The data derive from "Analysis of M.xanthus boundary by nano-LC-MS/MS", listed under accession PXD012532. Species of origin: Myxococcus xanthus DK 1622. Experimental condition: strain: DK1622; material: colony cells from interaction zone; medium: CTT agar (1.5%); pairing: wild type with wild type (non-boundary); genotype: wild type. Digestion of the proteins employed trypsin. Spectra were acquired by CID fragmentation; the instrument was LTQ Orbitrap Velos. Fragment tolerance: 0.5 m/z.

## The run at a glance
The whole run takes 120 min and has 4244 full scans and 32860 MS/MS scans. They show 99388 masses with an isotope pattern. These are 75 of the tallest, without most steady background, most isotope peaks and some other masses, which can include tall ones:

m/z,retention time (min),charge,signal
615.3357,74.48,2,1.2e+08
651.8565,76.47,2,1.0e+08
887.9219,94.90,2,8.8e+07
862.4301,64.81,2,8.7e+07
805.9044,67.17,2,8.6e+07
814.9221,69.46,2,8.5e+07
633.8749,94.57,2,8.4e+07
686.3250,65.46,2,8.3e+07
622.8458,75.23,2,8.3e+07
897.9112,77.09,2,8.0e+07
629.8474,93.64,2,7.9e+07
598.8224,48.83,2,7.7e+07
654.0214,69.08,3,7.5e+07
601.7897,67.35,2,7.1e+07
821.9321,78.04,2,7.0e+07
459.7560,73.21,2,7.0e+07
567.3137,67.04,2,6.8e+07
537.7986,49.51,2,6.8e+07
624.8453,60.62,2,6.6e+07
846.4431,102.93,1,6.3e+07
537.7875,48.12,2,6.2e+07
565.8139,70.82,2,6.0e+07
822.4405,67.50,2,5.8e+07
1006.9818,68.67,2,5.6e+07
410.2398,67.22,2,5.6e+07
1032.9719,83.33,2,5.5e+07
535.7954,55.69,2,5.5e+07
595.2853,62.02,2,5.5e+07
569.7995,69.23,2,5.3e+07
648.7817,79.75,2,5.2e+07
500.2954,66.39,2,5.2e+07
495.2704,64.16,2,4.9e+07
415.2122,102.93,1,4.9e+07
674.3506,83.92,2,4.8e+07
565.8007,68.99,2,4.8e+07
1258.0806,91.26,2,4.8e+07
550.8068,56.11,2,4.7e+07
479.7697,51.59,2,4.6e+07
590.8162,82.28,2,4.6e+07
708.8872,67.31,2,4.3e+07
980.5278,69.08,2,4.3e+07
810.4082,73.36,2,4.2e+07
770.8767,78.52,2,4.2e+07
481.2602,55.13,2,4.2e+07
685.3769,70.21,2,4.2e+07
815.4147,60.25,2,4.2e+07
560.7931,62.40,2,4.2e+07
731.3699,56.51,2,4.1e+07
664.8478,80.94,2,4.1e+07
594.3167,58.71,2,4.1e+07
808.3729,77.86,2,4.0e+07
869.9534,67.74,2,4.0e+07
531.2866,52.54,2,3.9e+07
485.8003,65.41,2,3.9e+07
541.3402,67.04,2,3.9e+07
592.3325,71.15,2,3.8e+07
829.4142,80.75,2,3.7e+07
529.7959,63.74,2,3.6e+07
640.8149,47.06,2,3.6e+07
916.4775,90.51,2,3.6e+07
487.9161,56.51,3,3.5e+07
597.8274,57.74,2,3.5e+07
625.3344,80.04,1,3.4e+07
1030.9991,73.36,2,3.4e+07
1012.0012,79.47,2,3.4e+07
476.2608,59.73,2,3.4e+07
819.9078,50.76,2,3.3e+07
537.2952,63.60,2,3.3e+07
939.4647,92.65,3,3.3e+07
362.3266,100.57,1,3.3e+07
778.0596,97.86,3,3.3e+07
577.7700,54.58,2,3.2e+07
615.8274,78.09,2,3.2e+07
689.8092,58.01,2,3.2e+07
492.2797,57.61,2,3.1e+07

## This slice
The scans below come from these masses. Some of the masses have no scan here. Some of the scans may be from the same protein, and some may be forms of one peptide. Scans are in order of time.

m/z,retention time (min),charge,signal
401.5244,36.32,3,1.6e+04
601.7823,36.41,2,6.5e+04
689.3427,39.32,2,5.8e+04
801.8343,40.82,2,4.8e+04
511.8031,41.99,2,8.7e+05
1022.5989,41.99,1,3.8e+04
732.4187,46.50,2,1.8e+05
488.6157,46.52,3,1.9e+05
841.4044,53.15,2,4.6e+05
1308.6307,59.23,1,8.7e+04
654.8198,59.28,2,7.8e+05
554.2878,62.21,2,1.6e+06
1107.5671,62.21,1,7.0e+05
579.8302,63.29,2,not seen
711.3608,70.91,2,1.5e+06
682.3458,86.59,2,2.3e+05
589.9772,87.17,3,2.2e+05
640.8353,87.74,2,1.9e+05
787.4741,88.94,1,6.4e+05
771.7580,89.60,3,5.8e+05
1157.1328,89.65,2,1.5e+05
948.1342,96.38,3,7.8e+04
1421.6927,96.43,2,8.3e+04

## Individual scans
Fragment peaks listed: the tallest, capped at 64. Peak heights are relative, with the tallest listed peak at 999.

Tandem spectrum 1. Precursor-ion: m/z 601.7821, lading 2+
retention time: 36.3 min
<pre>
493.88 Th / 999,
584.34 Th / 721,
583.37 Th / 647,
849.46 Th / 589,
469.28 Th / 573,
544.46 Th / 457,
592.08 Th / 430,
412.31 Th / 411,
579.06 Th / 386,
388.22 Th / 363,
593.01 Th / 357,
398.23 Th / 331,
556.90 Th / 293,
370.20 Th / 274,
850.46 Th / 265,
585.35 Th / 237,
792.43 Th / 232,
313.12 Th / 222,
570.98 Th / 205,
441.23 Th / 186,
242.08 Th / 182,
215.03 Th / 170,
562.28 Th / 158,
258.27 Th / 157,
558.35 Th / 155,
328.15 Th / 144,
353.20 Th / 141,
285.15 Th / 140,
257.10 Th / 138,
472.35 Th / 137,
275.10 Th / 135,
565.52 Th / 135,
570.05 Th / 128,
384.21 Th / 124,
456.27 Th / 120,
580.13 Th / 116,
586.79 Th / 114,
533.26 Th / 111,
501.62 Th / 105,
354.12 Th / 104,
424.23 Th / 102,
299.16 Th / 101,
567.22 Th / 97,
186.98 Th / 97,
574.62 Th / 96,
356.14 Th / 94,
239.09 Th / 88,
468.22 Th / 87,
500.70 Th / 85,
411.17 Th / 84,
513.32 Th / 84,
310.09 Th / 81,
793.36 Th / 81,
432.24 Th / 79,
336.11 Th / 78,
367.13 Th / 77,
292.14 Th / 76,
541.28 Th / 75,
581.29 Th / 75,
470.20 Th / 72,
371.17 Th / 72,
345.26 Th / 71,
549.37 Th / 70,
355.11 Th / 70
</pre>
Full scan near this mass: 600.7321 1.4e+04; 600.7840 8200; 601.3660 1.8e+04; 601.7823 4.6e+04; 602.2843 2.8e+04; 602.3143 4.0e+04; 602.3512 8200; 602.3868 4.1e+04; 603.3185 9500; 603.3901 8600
Likeliest peptide: DTHGGMATTVGR (confidence 99%)
From: aspartate-semialdehyde dehydrogenase (asd, Q1D7W5)
Assigned peaks:
493.88	y10^2
849.46	y9
544.46	y11^2
850.46	y9 isotope
792.43	y8
313.12	y3-18
533.26	y5
468.22	b5
411.17	b4
793.36	y8 isotope
432.24	y4
336.11	b3-18

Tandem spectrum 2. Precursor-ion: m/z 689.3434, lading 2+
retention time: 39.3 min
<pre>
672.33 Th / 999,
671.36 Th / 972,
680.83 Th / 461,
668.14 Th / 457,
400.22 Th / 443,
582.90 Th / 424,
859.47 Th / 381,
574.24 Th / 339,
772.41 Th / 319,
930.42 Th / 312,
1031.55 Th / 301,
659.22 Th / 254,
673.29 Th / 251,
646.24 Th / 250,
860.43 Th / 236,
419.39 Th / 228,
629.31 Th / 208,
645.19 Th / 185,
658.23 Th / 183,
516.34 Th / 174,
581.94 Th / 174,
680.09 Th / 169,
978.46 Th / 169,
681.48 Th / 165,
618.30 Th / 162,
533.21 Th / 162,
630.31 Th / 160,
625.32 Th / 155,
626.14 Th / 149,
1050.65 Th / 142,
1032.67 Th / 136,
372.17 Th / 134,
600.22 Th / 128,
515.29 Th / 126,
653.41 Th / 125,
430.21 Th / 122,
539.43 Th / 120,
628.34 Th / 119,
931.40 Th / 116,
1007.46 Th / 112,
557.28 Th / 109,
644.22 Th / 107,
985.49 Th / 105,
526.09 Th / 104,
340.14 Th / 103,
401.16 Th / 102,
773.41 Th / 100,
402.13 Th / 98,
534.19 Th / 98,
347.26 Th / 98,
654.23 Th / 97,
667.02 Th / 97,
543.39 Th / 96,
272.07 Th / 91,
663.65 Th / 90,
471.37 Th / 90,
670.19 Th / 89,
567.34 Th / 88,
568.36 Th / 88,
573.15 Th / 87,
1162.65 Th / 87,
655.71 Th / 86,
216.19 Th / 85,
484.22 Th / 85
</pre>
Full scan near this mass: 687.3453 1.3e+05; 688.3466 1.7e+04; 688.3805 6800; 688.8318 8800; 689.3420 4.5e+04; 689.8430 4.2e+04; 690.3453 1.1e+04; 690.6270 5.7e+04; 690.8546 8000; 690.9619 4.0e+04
Likeliest peptide: TNMTASGSLDKPR (confidence 99%)
From: Glutaconate CoA-transferase family, subunit B (MXAN_4265, Q1D4I3)
Assigned peaks:
400.22	y3
859.47	y8
772.41	y7
930.42	y9
1031.55	y10
646.24	b7-17
860.43	y8 isotope
645.19	b7-18
516.34	y10^2
581.94	y11^2
978.46	b10
1032.67	y10 isotope
515.29	y4
430.21	b4-18
628.34	y5
931.40	y9 isotope
401.16	y3 isotope
773.41	y7 isotope
347.26	b3
272.07	y2
1162.65	y11
216.19	b2

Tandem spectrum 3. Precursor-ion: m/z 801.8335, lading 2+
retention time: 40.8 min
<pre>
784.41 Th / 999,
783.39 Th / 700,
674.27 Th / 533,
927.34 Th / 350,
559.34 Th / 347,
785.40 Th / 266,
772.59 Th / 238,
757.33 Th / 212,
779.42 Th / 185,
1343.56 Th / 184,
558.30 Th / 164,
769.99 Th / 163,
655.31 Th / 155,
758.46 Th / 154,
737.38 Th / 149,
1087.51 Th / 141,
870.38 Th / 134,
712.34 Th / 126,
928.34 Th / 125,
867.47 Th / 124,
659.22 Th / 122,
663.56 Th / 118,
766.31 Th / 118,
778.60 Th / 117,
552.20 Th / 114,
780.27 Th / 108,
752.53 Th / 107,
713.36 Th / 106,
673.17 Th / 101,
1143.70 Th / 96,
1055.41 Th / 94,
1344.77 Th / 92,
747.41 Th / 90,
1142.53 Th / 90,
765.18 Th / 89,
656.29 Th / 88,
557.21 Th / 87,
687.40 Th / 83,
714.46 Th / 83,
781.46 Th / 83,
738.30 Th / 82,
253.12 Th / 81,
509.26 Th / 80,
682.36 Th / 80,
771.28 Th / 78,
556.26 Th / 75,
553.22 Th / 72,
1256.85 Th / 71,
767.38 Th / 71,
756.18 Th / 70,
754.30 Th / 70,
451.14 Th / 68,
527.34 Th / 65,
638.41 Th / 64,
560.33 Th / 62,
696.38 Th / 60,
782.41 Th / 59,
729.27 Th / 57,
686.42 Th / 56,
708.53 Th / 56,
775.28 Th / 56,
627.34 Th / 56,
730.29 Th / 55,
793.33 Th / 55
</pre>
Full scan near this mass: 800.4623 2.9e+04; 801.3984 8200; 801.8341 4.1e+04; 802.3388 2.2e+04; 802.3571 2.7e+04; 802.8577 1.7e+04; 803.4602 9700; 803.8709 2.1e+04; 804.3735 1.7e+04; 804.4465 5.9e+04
Likeliest peptide: VC[Carbamidomethyl]SNSQGGTC[Carbamidomethyl]TEFR (confidence 99%)
From: Uncharacterized protein (MXAN_5033, Q1D2D5)
Assigned peaks:
927.34	y8
1343.56	y12
870.38	y7
712.34	y5
928.34	y8 isotope
659.22	b6-17
552.20	y4
752.53	y13^2
1055.41	y9
1142.53	y10
451.14	y3

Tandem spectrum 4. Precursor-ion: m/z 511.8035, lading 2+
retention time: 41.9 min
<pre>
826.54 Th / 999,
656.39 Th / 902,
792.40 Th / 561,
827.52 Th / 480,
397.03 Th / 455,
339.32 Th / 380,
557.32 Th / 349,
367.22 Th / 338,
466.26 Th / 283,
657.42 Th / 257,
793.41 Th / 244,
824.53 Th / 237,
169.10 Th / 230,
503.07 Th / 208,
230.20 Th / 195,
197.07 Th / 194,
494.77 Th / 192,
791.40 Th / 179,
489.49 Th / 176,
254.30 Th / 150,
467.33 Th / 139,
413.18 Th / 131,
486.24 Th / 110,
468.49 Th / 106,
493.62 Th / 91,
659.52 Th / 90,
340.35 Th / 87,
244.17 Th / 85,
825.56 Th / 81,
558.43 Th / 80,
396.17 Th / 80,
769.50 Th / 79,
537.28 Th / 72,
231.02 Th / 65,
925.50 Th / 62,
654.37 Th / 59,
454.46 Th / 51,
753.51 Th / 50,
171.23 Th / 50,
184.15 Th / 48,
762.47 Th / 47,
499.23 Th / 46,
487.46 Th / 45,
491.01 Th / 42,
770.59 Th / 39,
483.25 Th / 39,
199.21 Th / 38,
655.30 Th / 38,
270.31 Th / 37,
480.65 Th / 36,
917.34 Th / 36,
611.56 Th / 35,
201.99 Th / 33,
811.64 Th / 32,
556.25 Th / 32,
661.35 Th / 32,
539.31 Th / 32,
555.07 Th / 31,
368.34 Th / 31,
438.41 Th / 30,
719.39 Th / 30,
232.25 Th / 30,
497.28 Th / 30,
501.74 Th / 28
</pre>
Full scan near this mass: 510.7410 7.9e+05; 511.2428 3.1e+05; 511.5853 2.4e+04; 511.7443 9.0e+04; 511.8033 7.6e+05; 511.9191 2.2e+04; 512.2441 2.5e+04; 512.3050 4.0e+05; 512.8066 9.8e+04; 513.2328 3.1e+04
Likeliest peptide: PVGIVANQPK (confidence 99%)
From: Carboxyl transferase domain protein (MXAN_3759, Q1D5Y2)
Assigned peaks:
826.54	y8
656.39	y6
827.52	y8 isotope
339.32	a4
557.32	y5
367.22	b4
466.26	b5
657.42	y6 isotope
169.10	a2
503.07	parent-18^2
197.07	b2
254.30	b3
486.24	y4
244.17	y2
558.43	y5 isotope
769.50	y7
537.28	b6
925.50	y9
762.47	b8-17
770.59	y7 isotope
539.31	y5-18
368.34	b4 isotope

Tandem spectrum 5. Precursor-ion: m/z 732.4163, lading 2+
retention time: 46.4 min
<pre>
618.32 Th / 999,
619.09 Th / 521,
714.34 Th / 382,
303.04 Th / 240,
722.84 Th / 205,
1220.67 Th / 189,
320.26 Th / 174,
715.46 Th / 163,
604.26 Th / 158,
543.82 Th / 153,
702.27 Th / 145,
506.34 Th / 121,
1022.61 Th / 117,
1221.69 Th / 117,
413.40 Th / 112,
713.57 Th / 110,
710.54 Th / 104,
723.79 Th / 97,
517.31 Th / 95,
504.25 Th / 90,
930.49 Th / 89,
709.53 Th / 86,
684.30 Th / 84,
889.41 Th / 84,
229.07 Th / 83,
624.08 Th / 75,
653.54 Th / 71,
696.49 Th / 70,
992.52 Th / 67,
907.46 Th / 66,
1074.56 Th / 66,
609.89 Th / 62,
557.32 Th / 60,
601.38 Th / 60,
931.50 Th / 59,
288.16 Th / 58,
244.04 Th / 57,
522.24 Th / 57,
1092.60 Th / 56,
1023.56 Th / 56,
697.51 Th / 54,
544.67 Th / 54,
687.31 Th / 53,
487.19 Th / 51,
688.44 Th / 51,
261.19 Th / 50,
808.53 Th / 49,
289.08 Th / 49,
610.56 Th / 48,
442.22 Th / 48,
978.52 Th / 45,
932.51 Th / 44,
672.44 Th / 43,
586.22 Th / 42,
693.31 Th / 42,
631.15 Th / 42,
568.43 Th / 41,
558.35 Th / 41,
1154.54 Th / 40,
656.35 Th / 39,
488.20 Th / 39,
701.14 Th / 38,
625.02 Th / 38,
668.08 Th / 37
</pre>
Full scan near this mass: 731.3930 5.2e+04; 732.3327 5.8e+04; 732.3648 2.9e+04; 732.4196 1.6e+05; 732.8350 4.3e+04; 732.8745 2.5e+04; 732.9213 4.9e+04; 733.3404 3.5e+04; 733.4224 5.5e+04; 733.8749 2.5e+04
Against scan 4, this peptide measures about 441.23 Da heavier. The peaks in common include that scan's y2, y5 and y6. Moved by the same mass: that scan's b4 to 808.53 (b8 here), b5 to 907.46 (b9 here), b6 to 978.52 (b10 here).
Likeliest peptide: IDGRPVGIVANQPK (confidence 99%)
From: Carboxyl transferase domain protein (MXAN_3759, Q1D5Y2)
Assigned peaks:
618.32	y12^2
1220.67	b12
1022.61	y10
1221.69	b12 isotope
889.41	b9-18
229.07	b2
907.46	b9
1074.56	b11-18
557.32	y5
244.04	y2
522.24	b5-17
1092.60	b11
1023.56	y10 isotope
808.53	b8
442.22	b4
978.52	b10
656.35	y6

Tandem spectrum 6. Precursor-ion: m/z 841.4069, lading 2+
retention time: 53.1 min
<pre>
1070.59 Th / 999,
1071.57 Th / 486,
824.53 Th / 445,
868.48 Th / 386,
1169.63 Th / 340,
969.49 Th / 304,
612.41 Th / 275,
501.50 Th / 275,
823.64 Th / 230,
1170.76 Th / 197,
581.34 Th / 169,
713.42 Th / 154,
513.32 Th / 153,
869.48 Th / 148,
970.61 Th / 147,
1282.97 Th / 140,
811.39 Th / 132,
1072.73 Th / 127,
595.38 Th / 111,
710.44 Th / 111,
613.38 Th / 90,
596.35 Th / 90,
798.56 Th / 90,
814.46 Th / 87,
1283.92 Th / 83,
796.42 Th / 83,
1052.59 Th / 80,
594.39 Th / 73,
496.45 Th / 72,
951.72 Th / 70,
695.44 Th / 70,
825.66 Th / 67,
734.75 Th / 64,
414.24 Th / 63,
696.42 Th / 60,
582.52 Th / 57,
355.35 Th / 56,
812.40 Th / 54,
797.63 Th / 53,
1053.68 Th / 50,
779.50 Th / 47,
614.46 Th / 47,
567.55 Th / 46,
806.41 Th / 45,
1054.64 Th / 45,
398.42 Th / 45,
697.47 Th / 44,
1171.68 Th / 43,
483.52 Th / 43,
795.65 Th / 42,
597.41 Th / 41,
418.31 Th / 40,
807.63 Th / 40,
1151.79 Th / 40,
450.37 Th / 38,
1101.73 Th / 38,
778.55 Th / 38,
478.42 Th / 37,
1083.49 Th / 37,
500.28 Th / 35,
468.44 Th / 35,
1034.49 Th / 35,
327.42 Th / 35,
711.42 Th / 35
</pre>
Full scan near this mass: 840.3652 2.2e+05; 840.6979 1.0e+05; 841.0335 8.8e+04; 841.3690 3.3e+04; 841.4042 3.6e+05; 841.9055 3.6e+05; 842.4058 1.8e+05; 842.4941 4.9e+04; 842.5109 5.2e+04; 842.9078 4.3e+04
Likeliest peptide: VDGQLVTTGTEYQDR (confidence 99%)
From: Uncharacterized protein (MXAN_5033, Q1D2D5)
Assigned peaks:
1070.59	y9
1071.57	y9 isotope
868.48	y7
1169.63	y10
969.49	y8
612.41	b6
1170.76	y10 isotope
581.34	y4
713.42	b7
513.32	b5
869.48	y7 isotope
970.61	y8 isotope
811.39	y6
595.38	b6-17
710.44	y5
613.38	b6 isotope
814.46	b8
796.42	b8-18
1052.59	y9-18
594.39	b6-18
496.45	b5-17
695.44	b7-18
582.52	y4 isotope
812.40	y6 isotope
1053.68	y9-18 isotope
418.31	y3
1101.73	b11
711.42	y5 isotope

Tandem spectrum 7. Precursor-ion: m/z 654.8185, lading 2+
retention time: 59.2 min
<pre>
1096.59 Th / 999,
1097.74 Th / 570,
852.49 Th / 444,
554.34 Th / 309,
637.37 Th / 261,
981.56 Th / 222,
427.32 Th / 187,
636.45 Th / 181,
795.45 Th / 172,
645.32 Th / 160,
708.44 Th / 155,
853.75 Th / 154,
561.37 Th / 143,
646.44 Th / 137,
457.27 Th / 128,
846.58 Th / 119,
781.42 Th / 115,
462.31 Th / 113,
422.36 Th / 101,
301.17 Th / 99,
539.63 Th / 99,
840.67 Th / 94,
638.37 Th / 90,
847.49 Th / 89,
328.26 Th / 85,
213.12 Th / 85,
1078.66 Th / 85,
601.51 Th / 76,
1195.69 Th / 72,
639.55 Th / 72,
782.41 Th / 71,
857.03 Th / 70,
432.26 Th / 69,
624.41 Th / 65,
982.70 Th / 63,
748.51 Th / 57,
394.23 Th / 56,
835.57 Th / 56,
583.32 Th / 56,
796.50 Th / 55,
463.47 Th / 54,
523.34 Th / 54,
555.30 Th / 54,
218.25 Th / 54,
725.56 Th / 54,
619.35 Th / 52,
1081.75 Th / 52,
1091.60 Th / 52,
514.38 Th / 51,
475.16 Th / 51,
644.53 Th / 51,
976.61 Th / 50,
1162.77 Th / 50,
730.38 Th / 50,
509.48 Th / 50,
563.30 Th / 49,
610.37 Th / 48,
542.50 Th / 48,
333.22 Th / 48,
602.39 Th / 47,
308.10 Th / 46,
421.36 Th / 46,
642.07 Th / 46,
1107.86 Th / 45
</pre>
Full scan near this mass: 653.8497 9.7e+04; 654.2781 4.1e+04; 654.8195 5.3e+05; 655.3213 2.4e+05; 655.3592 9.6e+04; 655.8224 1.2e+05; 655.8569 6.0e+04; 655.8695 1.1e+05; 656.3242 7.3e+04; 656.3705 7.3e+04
Likeliest peptide: LVDEGSFVEDAK (confidence 99%)
From: Carboxyl transferase domain protein (MXAN_3759, Q1D5Y2)
Assigned peaks:
1096.59	y10
1097.74	y10 isotope
852.49	y8
981.56	y9
795.45	y7
708.44	y6
561.37	y5
457.27	b4
462.31	y4
328.26	b3
213.12	b2
1195.69	y11
982.70	y9 isotope
748.51	b7
583.32	b6-18
796.50	y7 isotope
218.25	y2
1091.60	b10
514.38	b5
976.61	b9
730.38	b7-18
333.22	y3

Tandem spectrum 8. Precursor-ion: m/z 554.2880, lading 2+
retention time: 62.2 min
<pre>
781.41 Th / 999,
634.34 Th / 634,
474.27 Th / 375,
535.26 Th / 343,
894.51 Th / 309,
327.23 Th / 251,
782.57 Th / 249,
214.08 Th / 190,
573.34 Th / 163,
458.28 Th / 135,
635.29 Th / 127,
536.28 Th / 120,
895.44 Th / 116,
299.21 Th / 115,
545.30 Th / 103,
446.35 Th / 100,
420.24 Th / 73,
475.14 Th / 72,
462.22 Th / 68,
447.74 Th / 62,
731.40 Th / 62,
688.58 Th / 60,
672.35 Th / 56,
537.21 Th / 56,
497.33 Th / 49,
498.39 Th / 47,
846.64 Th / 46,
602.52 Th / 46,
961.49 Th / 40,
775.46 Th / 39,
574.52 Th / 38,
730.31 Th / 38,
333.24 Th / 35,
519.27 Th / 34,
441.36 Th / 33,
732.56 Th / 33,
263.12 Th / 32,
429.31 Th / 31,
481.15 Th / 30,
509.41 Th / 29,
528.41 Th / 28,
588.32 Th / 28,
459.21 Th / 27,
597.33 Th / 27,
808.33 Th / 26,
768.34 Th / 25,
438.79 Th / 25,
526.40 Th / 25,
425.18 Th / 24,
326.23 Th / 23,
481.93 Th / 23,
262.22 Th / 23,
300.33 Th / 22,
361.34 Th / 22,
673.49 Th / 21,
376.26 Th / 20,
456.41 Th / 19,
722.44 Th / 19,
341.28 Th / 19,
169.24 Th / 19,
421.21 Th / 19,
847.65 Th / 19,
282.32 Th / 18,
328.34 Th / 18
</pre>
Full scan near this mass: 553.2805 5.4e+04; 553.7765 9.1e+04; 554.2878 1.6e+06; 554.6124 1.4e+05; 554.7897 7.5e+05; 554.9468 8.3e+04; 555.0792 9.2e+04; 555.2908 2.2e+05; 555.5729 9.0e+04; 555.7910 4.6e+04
Likeliest peptide: GGVLFVDSADK (confidence 99%)
From: Carboxyl transferase domain protein (MXAN_3759, Q1D5Y2)
Assigned peaks:
781.41	y7
634.34	y6
474.27	b5
535.26	y5
894.51	y8
327.23	b4
782.57	y7 isotope
214.08	b3
573.34	b6
635.29	y6 isotope
536.28	y5 isotope
895.44	y8 isotope
299.21	a4
545.30	parent-18^2
446.35	a5
420.24	y4
475.14	b5 isotope
447.74	y8^2
497.33	y9^2
961.49	b10
775.46	b8
574.52	b6 isotope
333.24	y3
262.22	y2
421.21	y4 isotope

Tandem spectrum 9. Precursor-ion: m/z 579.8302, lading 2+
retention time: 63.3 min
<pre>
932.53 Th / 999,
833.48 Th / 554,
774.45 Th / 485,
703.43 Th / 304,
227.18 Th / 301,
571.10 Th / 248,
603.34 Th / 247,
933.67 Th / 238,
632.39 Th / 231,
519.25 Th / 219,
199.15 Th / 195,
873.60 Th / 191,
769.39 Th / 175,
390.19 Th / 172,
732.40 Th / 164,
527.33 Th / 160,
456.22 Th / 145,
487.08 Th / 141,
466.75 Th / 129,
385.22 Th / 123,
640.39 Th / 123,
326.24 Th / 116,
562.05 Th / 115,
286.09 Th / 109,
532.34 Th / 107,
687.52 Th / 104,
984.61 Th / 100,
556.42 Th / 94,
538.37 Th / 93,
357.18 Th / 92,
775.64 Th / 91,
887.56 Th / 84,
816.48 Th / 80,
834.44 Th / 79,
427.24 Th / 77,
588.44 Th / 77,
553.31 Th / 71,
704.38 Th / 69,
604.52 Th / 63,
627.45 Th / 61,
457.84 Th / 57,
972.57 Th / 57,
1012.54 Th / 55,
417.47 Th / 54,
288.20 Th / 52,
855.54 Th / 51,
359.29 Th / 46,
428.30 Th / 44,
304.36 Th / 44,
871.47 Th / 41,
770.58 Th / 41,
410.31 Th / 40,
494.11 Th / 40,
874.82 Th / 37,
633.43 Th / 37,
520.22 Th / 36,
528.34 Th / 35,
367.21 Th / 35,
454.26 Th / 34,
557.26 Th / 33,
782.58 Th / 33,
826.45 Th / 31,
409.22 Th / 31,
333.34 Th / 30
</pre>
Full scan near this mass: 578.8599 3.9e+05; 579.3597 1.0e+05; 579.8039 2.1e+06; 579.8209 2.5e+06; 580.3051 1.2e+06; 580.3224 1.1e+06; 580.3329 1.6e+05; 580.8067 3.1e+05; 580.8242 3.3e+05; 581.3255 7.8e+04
Likeliest peptide: ATVAEVTQALR (confidence 90%)
From: aspartate-semialdehyde dehydrogenase (asd, Q1D7W5)
Assigned peaks:
487.08	y4
687.52	y6
984.61	b10
887.56	y8
816.48	y7
588.44	y5
553.31	b6-18
288.20	y2
359.29	y3
871.47	b9
454.26	b5-18

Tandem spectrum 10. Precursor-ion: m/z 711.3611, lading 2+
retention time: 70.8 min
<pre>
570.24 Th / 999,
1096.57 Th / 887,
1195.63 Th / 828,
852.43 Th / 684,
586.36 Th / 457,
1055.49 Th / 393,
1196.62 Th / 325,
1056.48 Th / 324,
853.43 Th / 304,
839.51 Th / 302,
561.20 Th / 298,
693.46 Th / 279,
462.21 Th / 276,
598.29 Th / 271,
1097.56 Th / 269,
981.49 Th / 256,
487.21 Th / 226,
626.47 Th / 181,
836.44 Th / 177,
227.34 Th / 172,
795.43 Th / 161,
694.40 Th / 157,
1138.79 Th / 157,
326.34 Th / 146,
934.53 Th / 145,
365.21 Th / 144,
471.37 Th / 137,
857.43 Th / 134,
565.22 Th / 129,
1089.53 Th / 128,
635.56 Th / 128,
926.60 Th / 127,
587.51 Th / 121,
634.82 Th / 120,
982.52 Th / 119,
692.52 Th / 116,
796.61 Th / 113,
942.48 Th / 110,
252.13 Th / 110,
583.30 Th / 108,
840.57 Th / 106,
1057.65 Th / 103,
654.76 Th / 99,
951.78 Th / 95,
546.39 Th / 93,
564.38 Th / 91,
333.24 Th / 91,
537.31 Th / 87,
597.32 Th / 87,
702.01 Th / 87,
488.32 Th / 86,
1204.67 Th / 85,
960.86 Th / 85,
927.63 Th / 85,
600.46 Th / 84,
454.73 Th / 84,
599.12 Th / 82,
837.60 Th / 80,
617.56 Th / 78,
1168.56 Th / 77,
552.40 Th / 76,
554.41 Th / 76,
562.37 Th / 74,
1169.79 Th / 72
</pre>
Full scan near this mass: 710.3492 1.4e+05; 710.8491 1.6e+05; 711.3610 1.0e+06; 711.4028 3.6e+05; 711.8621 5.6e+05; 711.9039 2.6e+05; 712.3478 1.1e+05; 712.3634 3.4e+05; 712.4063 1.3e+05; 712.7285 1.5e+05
Against scan 7, this peptide measures about 113.09 Da heavier. The peaks in common include scan 7's y3, y4, y5, y7, y8, y9, y10 and y11. Moved by the same mass: that scan's b2 to 326.34 (b3 here), b4 to 570.24 (b5 here), b9 to 1089.53 (b10 here), b10 to 1204.67 (b11 here).
Likeliest peptide: LLVDEGSFVEDAK (confidence 99%)
From: Carboxyl transferase domain protein (MXAN_3759, Q1D5Y2)
Assigned peaks:
570.24	b5
1096.57	y10
1195.63	y11
852.43	y8
1196.62	y11 isotope
853.43	y8 isotope
561.20	y5
462.21	y4
598.29	y11^2
1097.56	y10 isotope
981.49	y9
227.34	b2
795.43	y7
326.34	b3
1089.53	b10
982.52	y9 isotope
942.48	b9-18
333.24	y3
1204.67	b11
552.40	b5-18
562.37	y5 isotope

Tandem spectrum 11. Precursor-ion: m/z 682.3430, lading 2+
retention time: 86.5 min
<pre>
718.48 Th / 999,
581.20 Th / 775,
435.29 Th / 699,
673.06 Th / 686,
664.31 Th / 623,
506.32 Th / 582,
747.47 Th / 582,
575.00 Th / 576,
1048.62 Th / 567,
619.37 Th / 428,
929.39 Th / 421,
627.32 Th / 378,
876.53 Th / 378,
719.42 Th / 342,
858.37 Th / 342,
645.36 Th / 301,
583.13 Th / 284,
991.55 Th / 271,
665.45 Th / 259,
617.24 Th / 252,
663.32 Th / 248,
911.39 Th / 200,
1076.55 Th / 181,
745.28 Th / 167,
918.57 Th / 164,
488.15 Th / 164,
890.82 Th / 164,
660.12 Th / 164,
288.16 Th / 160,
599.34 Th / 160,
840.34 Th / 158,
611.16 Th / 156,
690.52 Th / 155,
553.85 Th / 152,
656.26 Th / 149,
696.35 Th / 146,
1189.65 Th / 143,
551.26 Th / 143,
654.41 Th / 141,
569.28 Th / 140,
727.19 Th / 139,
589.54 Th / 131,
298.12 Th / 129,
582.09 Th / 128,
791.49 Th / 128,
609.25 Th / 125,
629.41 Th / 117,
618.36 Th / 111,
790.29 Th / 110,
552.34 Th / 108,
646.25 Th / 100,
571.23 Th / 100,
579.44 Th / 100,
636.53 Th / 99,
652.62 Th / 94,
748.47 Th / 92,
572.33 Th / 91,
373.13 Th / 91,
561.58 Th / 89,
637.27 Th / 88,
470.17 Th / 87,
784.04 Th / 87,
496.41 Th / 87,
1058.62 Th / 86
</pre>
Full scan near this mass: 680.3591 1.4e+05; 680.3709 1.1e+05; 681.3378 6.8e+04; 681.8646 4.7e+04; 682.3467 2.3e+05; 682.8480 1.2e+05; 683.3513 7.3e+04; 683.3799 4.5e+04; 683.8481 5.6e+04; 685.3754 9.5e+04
Likeliest peptide: DSLGDEGALAFIR (confidence 99%)
From: Long-chain-fatty-acid CoA ligase (MXAN_1528, Q1DC43)
Assigned peaks:
581.20	y11^2
435.29	y3
673.06	parent-18^2
506.32	y4
747.47	y7
1048.62	y10
619.37	y5
929.39	b10
876.53	y8
858.37	b9
991.55	y9
617.24	b6
911.39	b10-18
1076.55	b11
745.28	b8
488.15	b5
288.16	a3 or y2
840.34	b9-18
690.52	y6
656.26	b7-18
1189.65	b12
298.12	b3-18
618.36	b6 isotope
748.47	y7 isotope
373.13	b4
470.17	b5-18
496.41	y9^2

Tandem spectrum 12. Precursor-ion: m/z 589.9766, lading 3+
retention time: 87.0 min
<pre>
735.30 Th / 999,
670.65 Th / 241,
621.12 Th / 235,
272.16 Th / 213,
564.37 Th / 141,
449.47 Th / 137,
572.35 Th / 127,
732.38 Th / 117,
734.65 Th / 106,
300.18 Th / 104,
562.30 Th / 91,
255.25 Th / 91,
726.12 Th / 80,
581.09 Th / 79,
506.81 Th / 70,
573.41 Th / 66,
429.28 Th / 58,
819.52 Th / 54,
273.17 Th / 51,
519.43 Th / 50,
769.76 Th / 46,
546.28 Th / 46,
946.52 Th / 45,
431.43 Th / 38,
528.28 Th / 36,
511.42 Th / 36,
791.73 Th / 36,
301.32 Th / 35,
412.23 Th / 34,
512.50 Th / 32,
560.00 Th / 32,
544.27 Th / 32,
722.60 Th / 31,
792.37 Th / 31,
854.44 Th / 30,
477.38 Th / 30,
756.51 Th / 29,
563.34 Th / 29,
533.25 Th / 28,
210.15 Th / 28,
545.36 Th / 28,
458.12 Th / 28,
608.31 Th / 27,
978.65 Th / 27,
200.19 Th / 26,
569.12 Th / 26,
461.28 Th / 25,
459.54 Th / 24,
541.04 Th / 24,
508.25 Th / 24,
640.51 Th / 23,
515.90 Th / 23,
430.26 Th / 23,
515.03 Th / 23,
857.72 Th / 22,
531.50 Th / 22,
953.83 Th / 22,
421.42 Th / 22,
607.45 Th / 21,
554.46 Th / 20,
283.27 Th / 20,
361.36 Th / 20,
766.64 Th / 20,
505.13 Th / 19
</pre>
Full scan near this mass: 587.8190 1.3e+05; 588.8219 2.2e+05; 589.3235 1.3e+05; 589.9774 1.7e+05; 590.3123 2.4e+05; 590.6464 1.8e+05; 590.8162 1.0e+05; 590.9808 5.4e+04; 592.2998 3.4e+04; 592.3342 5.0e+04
Likeliest peptide: WIEVLDDPFRPQPR (confidence 99%)
From: aspartate-semialdehyde dehydrogenase (asd, Q1D7W5)
Assigned peaks:
735.30	y12^2
670.65	y11^2
621.12	y10^2
272.16	y2
564.37	y9^2
449.47	y7^2
300.18	b2
255.25	y2-17
506.81	y8^2
429.28	b3
528.28	b4
756.51	b6
430.26	b3 isotope

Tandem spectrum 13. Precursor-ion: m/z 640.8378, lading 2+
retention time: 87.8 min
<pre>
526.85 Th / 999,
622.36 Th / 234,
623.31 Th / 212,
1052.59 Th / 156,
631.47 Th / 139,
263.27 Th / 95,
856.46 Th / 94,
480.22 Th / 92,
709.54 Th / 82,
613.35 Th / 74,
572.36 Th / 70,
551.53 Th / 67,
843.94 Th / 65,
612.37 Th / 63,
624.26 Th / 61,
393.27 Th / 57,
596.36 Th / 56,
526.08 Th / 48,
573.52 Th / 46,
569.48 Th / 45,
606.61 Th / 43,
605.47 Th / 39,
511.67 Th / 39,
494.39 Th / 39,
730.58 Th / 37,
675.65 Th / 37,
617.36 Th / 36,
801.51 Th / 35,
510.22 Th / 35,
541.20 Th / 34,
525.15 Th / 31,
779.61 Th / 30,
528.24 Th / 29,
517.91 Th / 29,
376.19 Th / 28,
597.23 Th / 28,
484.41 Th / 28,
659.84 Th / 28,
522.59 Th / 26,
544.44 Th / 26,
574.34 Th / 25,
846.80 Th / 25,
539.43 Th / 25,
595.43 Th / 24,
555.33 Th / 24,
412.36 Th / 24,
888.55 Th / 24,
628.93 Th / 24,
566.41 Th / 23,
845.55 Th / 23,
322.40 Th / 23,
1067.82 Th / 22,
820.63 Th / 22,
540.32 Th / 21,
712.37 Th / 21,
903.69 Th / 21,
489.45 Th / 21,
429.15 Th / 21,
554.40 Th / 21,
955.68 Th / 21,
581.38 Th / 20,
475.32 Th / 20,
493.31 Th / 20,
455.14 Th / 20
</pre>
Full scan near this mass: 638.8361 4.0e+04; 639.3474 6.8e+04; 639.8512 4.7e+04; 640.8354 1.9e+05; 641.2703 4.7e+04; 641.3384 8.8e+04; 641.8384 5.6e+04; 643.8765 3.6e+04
Likeliest peptide: DIPVFSAASAFR (confidence 99%)
From: aspartate-semialdehyde dehydrogenase (asd, Q1D7W5)
Assigned peaks:
526.85	y10^2
622.36	y6
1052.59	y10
856.46	y8
480.22	y4
709.54	y7
572.36	b5
393.27	y3
801.51	b8
376.19	y3-17
544.44	a5
888.55	b9
712.37	b7-18
554.40	b5-18

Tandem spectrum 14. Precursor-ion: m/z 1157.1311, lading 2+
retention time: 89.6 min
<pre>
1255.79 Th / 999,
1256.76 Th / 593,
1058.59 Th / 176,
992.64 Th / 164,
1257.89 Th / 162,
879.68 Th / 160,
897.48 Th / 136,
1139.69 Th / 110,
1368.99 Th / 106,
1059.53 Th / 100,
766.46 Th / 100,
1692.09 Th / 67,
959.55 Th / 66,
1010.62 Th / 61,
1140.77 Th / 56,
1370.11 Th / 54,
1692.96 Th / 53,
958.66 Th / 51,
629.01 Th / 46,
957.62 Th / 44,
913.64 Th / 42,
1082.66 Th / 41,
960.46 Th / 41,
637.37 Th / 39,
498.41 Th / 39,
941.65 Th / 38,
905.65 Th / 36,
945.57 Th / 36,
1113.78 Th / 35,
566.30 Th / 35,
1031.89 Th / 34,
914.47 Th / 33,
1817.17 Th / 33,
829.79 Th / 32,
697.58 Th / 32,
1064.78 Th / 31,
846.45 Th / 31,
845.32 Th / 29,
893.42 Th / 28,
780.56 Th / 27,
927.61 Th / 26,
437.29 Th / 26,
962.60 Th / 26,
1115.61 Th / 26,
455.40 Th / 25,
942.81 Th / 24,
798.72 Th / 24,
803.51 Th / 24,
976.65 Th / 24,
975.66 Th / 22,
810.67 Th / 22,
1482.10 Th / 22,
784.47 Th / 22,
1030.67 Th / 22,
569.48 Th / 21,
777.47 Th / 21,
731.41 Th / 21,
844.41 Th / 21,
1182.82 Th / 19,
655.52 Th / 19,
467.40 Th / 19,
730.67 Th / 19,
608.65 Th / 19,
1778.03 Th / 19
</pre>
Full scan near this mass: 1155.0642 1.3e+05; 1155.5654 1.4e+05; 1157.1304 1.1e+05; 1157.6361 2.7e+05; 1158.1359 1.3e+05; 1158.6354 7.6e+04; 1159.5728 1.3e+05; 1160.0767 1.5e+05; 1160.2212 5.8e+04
Likeliest peptide: YEDDVPLLIPPVNAAHAPLIR (confidence 90%)
From: aspartate-semialdehyde dehydrogenase (asd, Q1D7W5)
Assigned peaks:
1255.79	y12
1256.76	y12 isotope
1058.59	b9
1368.99	y13
1059.53	b9 isotope
1692.09	y16
1370.11	y13 isotope
1692.96	y16 isotope
498.41	y4
927.61	b8-18
962.60	y9
1030.67	a9
569.48	y5
777.47	y7

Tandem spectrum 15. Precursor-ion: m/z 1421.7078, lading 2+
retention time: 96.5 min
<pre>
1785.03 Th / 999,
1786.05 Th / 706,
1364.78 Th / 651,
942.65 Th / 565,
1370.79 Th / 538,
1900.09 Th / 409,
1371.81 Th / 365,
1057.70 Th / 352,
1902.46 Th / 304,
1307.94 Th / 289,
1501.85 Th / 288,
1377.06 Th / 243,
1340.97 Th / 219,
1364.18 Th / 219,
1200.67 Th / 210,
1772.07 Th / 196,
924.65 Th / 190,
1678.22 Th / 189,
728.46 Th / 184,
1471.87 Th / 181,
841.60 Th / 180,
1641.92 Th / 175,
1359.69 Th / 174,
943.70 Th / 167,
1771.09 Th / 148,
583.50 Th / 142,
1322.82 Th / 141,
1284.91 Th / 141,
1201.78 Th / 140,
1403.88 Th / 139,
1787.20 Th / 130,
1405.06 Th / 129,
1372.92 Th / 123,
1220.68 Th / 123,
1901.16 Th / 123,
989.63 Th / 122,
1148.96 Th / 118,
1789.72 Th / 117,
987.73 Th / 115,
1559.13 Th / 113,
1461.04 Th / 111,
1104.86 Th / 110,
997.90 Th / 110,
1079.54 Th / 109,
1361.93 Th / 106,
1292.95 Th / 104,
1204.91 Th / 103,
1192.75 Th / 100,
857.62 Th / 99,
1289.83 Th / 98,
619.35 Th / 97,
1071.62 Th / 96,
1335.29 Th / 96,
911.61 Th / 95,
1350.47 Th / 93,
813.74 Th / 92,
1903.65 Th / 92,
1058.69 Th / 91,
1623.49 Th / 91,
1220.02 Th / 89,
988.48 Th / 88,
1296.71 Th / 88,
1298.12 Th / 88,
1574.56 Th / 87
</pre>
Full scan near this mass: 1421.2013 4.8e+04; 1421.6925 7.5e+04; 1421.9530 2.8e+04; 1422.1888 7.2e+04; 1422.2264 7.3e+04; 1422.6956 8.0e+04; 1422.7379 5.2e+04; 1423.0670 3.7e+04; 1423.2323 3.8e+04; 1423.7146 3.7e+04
Likeliest peptide: VEVLDGDITDPWMGLEEPQVEALTGK picked at isotope +1 (confidence 90%)
From: Long-chain-fatty-acid CoA ligase (MXAN_1528, Q1DC43)
Assigned peaks:
1785.03	y16
1786.05	y16 isotope
942.65	y9 or b9
1370.79	y13
1900.09	y17
1371.81	y13 isotope
1057.70	b10
1501.85	y14
1200.67	y11
1772.07	b16 isotope
924.65	b9-18 or y9-18
728.46	b7
1471.87	b13
841.60	b8
1641.92	b15
1771.09	b16
1322.82	b12-18
1201.78	y11 isotope
1901.16	y17 isotope
1071.62	y10
1058.69	b10 isotope

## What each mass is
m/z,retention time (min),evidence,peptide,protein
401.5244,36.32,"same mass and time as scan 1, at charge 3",DTHGGMATTVGR,asd
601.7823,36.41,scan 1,DTHGGMATTVGR,asd
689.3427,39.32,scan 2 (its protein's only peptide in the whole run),TNMTASGSLDKPR,"Glutaconate CoA-transferase family, subunit B (Q1D4I3) (rests on one peptide)"
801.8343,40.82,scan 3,VC[Carbamidomethyl]SNSQGGTC[Carbamidomethyl]TEFR,Uncharacterized protein (Q1D2D5)
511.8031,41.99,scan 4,PVGIVANQPK,Carboxyl transferase domain protein (Q1D5Y2)
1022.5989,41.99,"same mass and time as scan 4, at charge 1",PVGIVANQPK,Carboxyl transferase domain protein (Q1D5Y2)
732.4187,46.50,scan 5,IDGRPVGIVANQPK,Carboxyl transferase domain protein (Q1D5Y2)
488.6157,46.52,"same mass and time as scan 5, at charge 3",IDGRPVGIVANQPK,Carboxyl transferase domain protein (Q1D5Y2)
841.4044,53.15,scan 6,VDGQLVTTGTEYQDR,Uncharacterized protein (Q1D2D5)
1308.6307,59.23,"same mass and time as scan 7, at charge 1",LVDEGSFVEDAK,Carboxyl transferase domain protein (Q1D5Y2)
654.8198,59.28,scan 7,LVDEGSFVEDAK,Carboxyl transferase domain protein (Q1D5Y2)
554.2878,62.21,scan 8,GGVLFVDSADK,Carboxyl transferase domain protein (Q1D5Y2)
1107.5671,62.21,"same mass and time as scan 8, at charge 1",GGVLFVDSADK,Carboxyl transferase domain protein (Q1D5Y2)
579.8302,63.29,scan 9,ATVAEVTQALR,asd
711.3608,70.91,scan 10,LLVDEGSFVEDAK,Carboxyl transferase domain protein (Q1D5Y2)
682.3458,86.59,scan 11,DSLGDEGALAFIR,Long-chain-fatty-acid CoA ligase (Q1DC43)
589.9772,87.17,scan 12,WIEVLDDPFRPQPR,asd
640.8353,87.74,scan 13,DIPVFSAASAFR,asd
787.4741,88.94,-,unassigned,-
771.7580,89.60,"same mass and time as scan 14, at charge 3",YEDDVPLLIPPVNAAHAPLIR,asd
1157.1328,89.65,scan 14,YEDDVPLLIPPVNAAHAPLIR,asd
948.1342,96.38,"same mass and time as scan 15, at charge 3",VEVLDGDITDPWMGLEEPQVEALTGK picked at isotope +1,Long-chain-fatty-acid CoA ligase (Q1DC43)
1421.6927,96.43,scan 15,VEVLDGDITDPWMGLEEPQVEALTGK picked at isotope +1,Long-chain-fatty-acid CoA ligase (Q1DC43)

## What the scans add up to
- Scans 1, 9, 12, 13 and 14: 5 peptides of aspartate-semialdehyde dehydrogenase (asd, Q1D7W5). These scans cover residues 106-138, 264-274, 292-305 and 309-320 of its 362 residues.
- Scans 3 and 6: 2 peptides of Uncharacterized protein (MXAN_5033, Q1D2D5). These scans cover residues 105-119 and 124-137 of its 155 residues.
- Scans 4, 5, 7, 8 and 10: 5 peptides of Carboxyl transferase domain protein (MXAN_3759, Q1D5Y2). These scans cover residues 44-56, 312-325 and 328-338 of its 513 residues.
- Scans 11 and 15: 2 peptides of Long-chain-fatty-acid CoA ligase (MXAN_1528, Q1DC43). These scans cover residues 77-89 and 92-117 of its 1470 residues.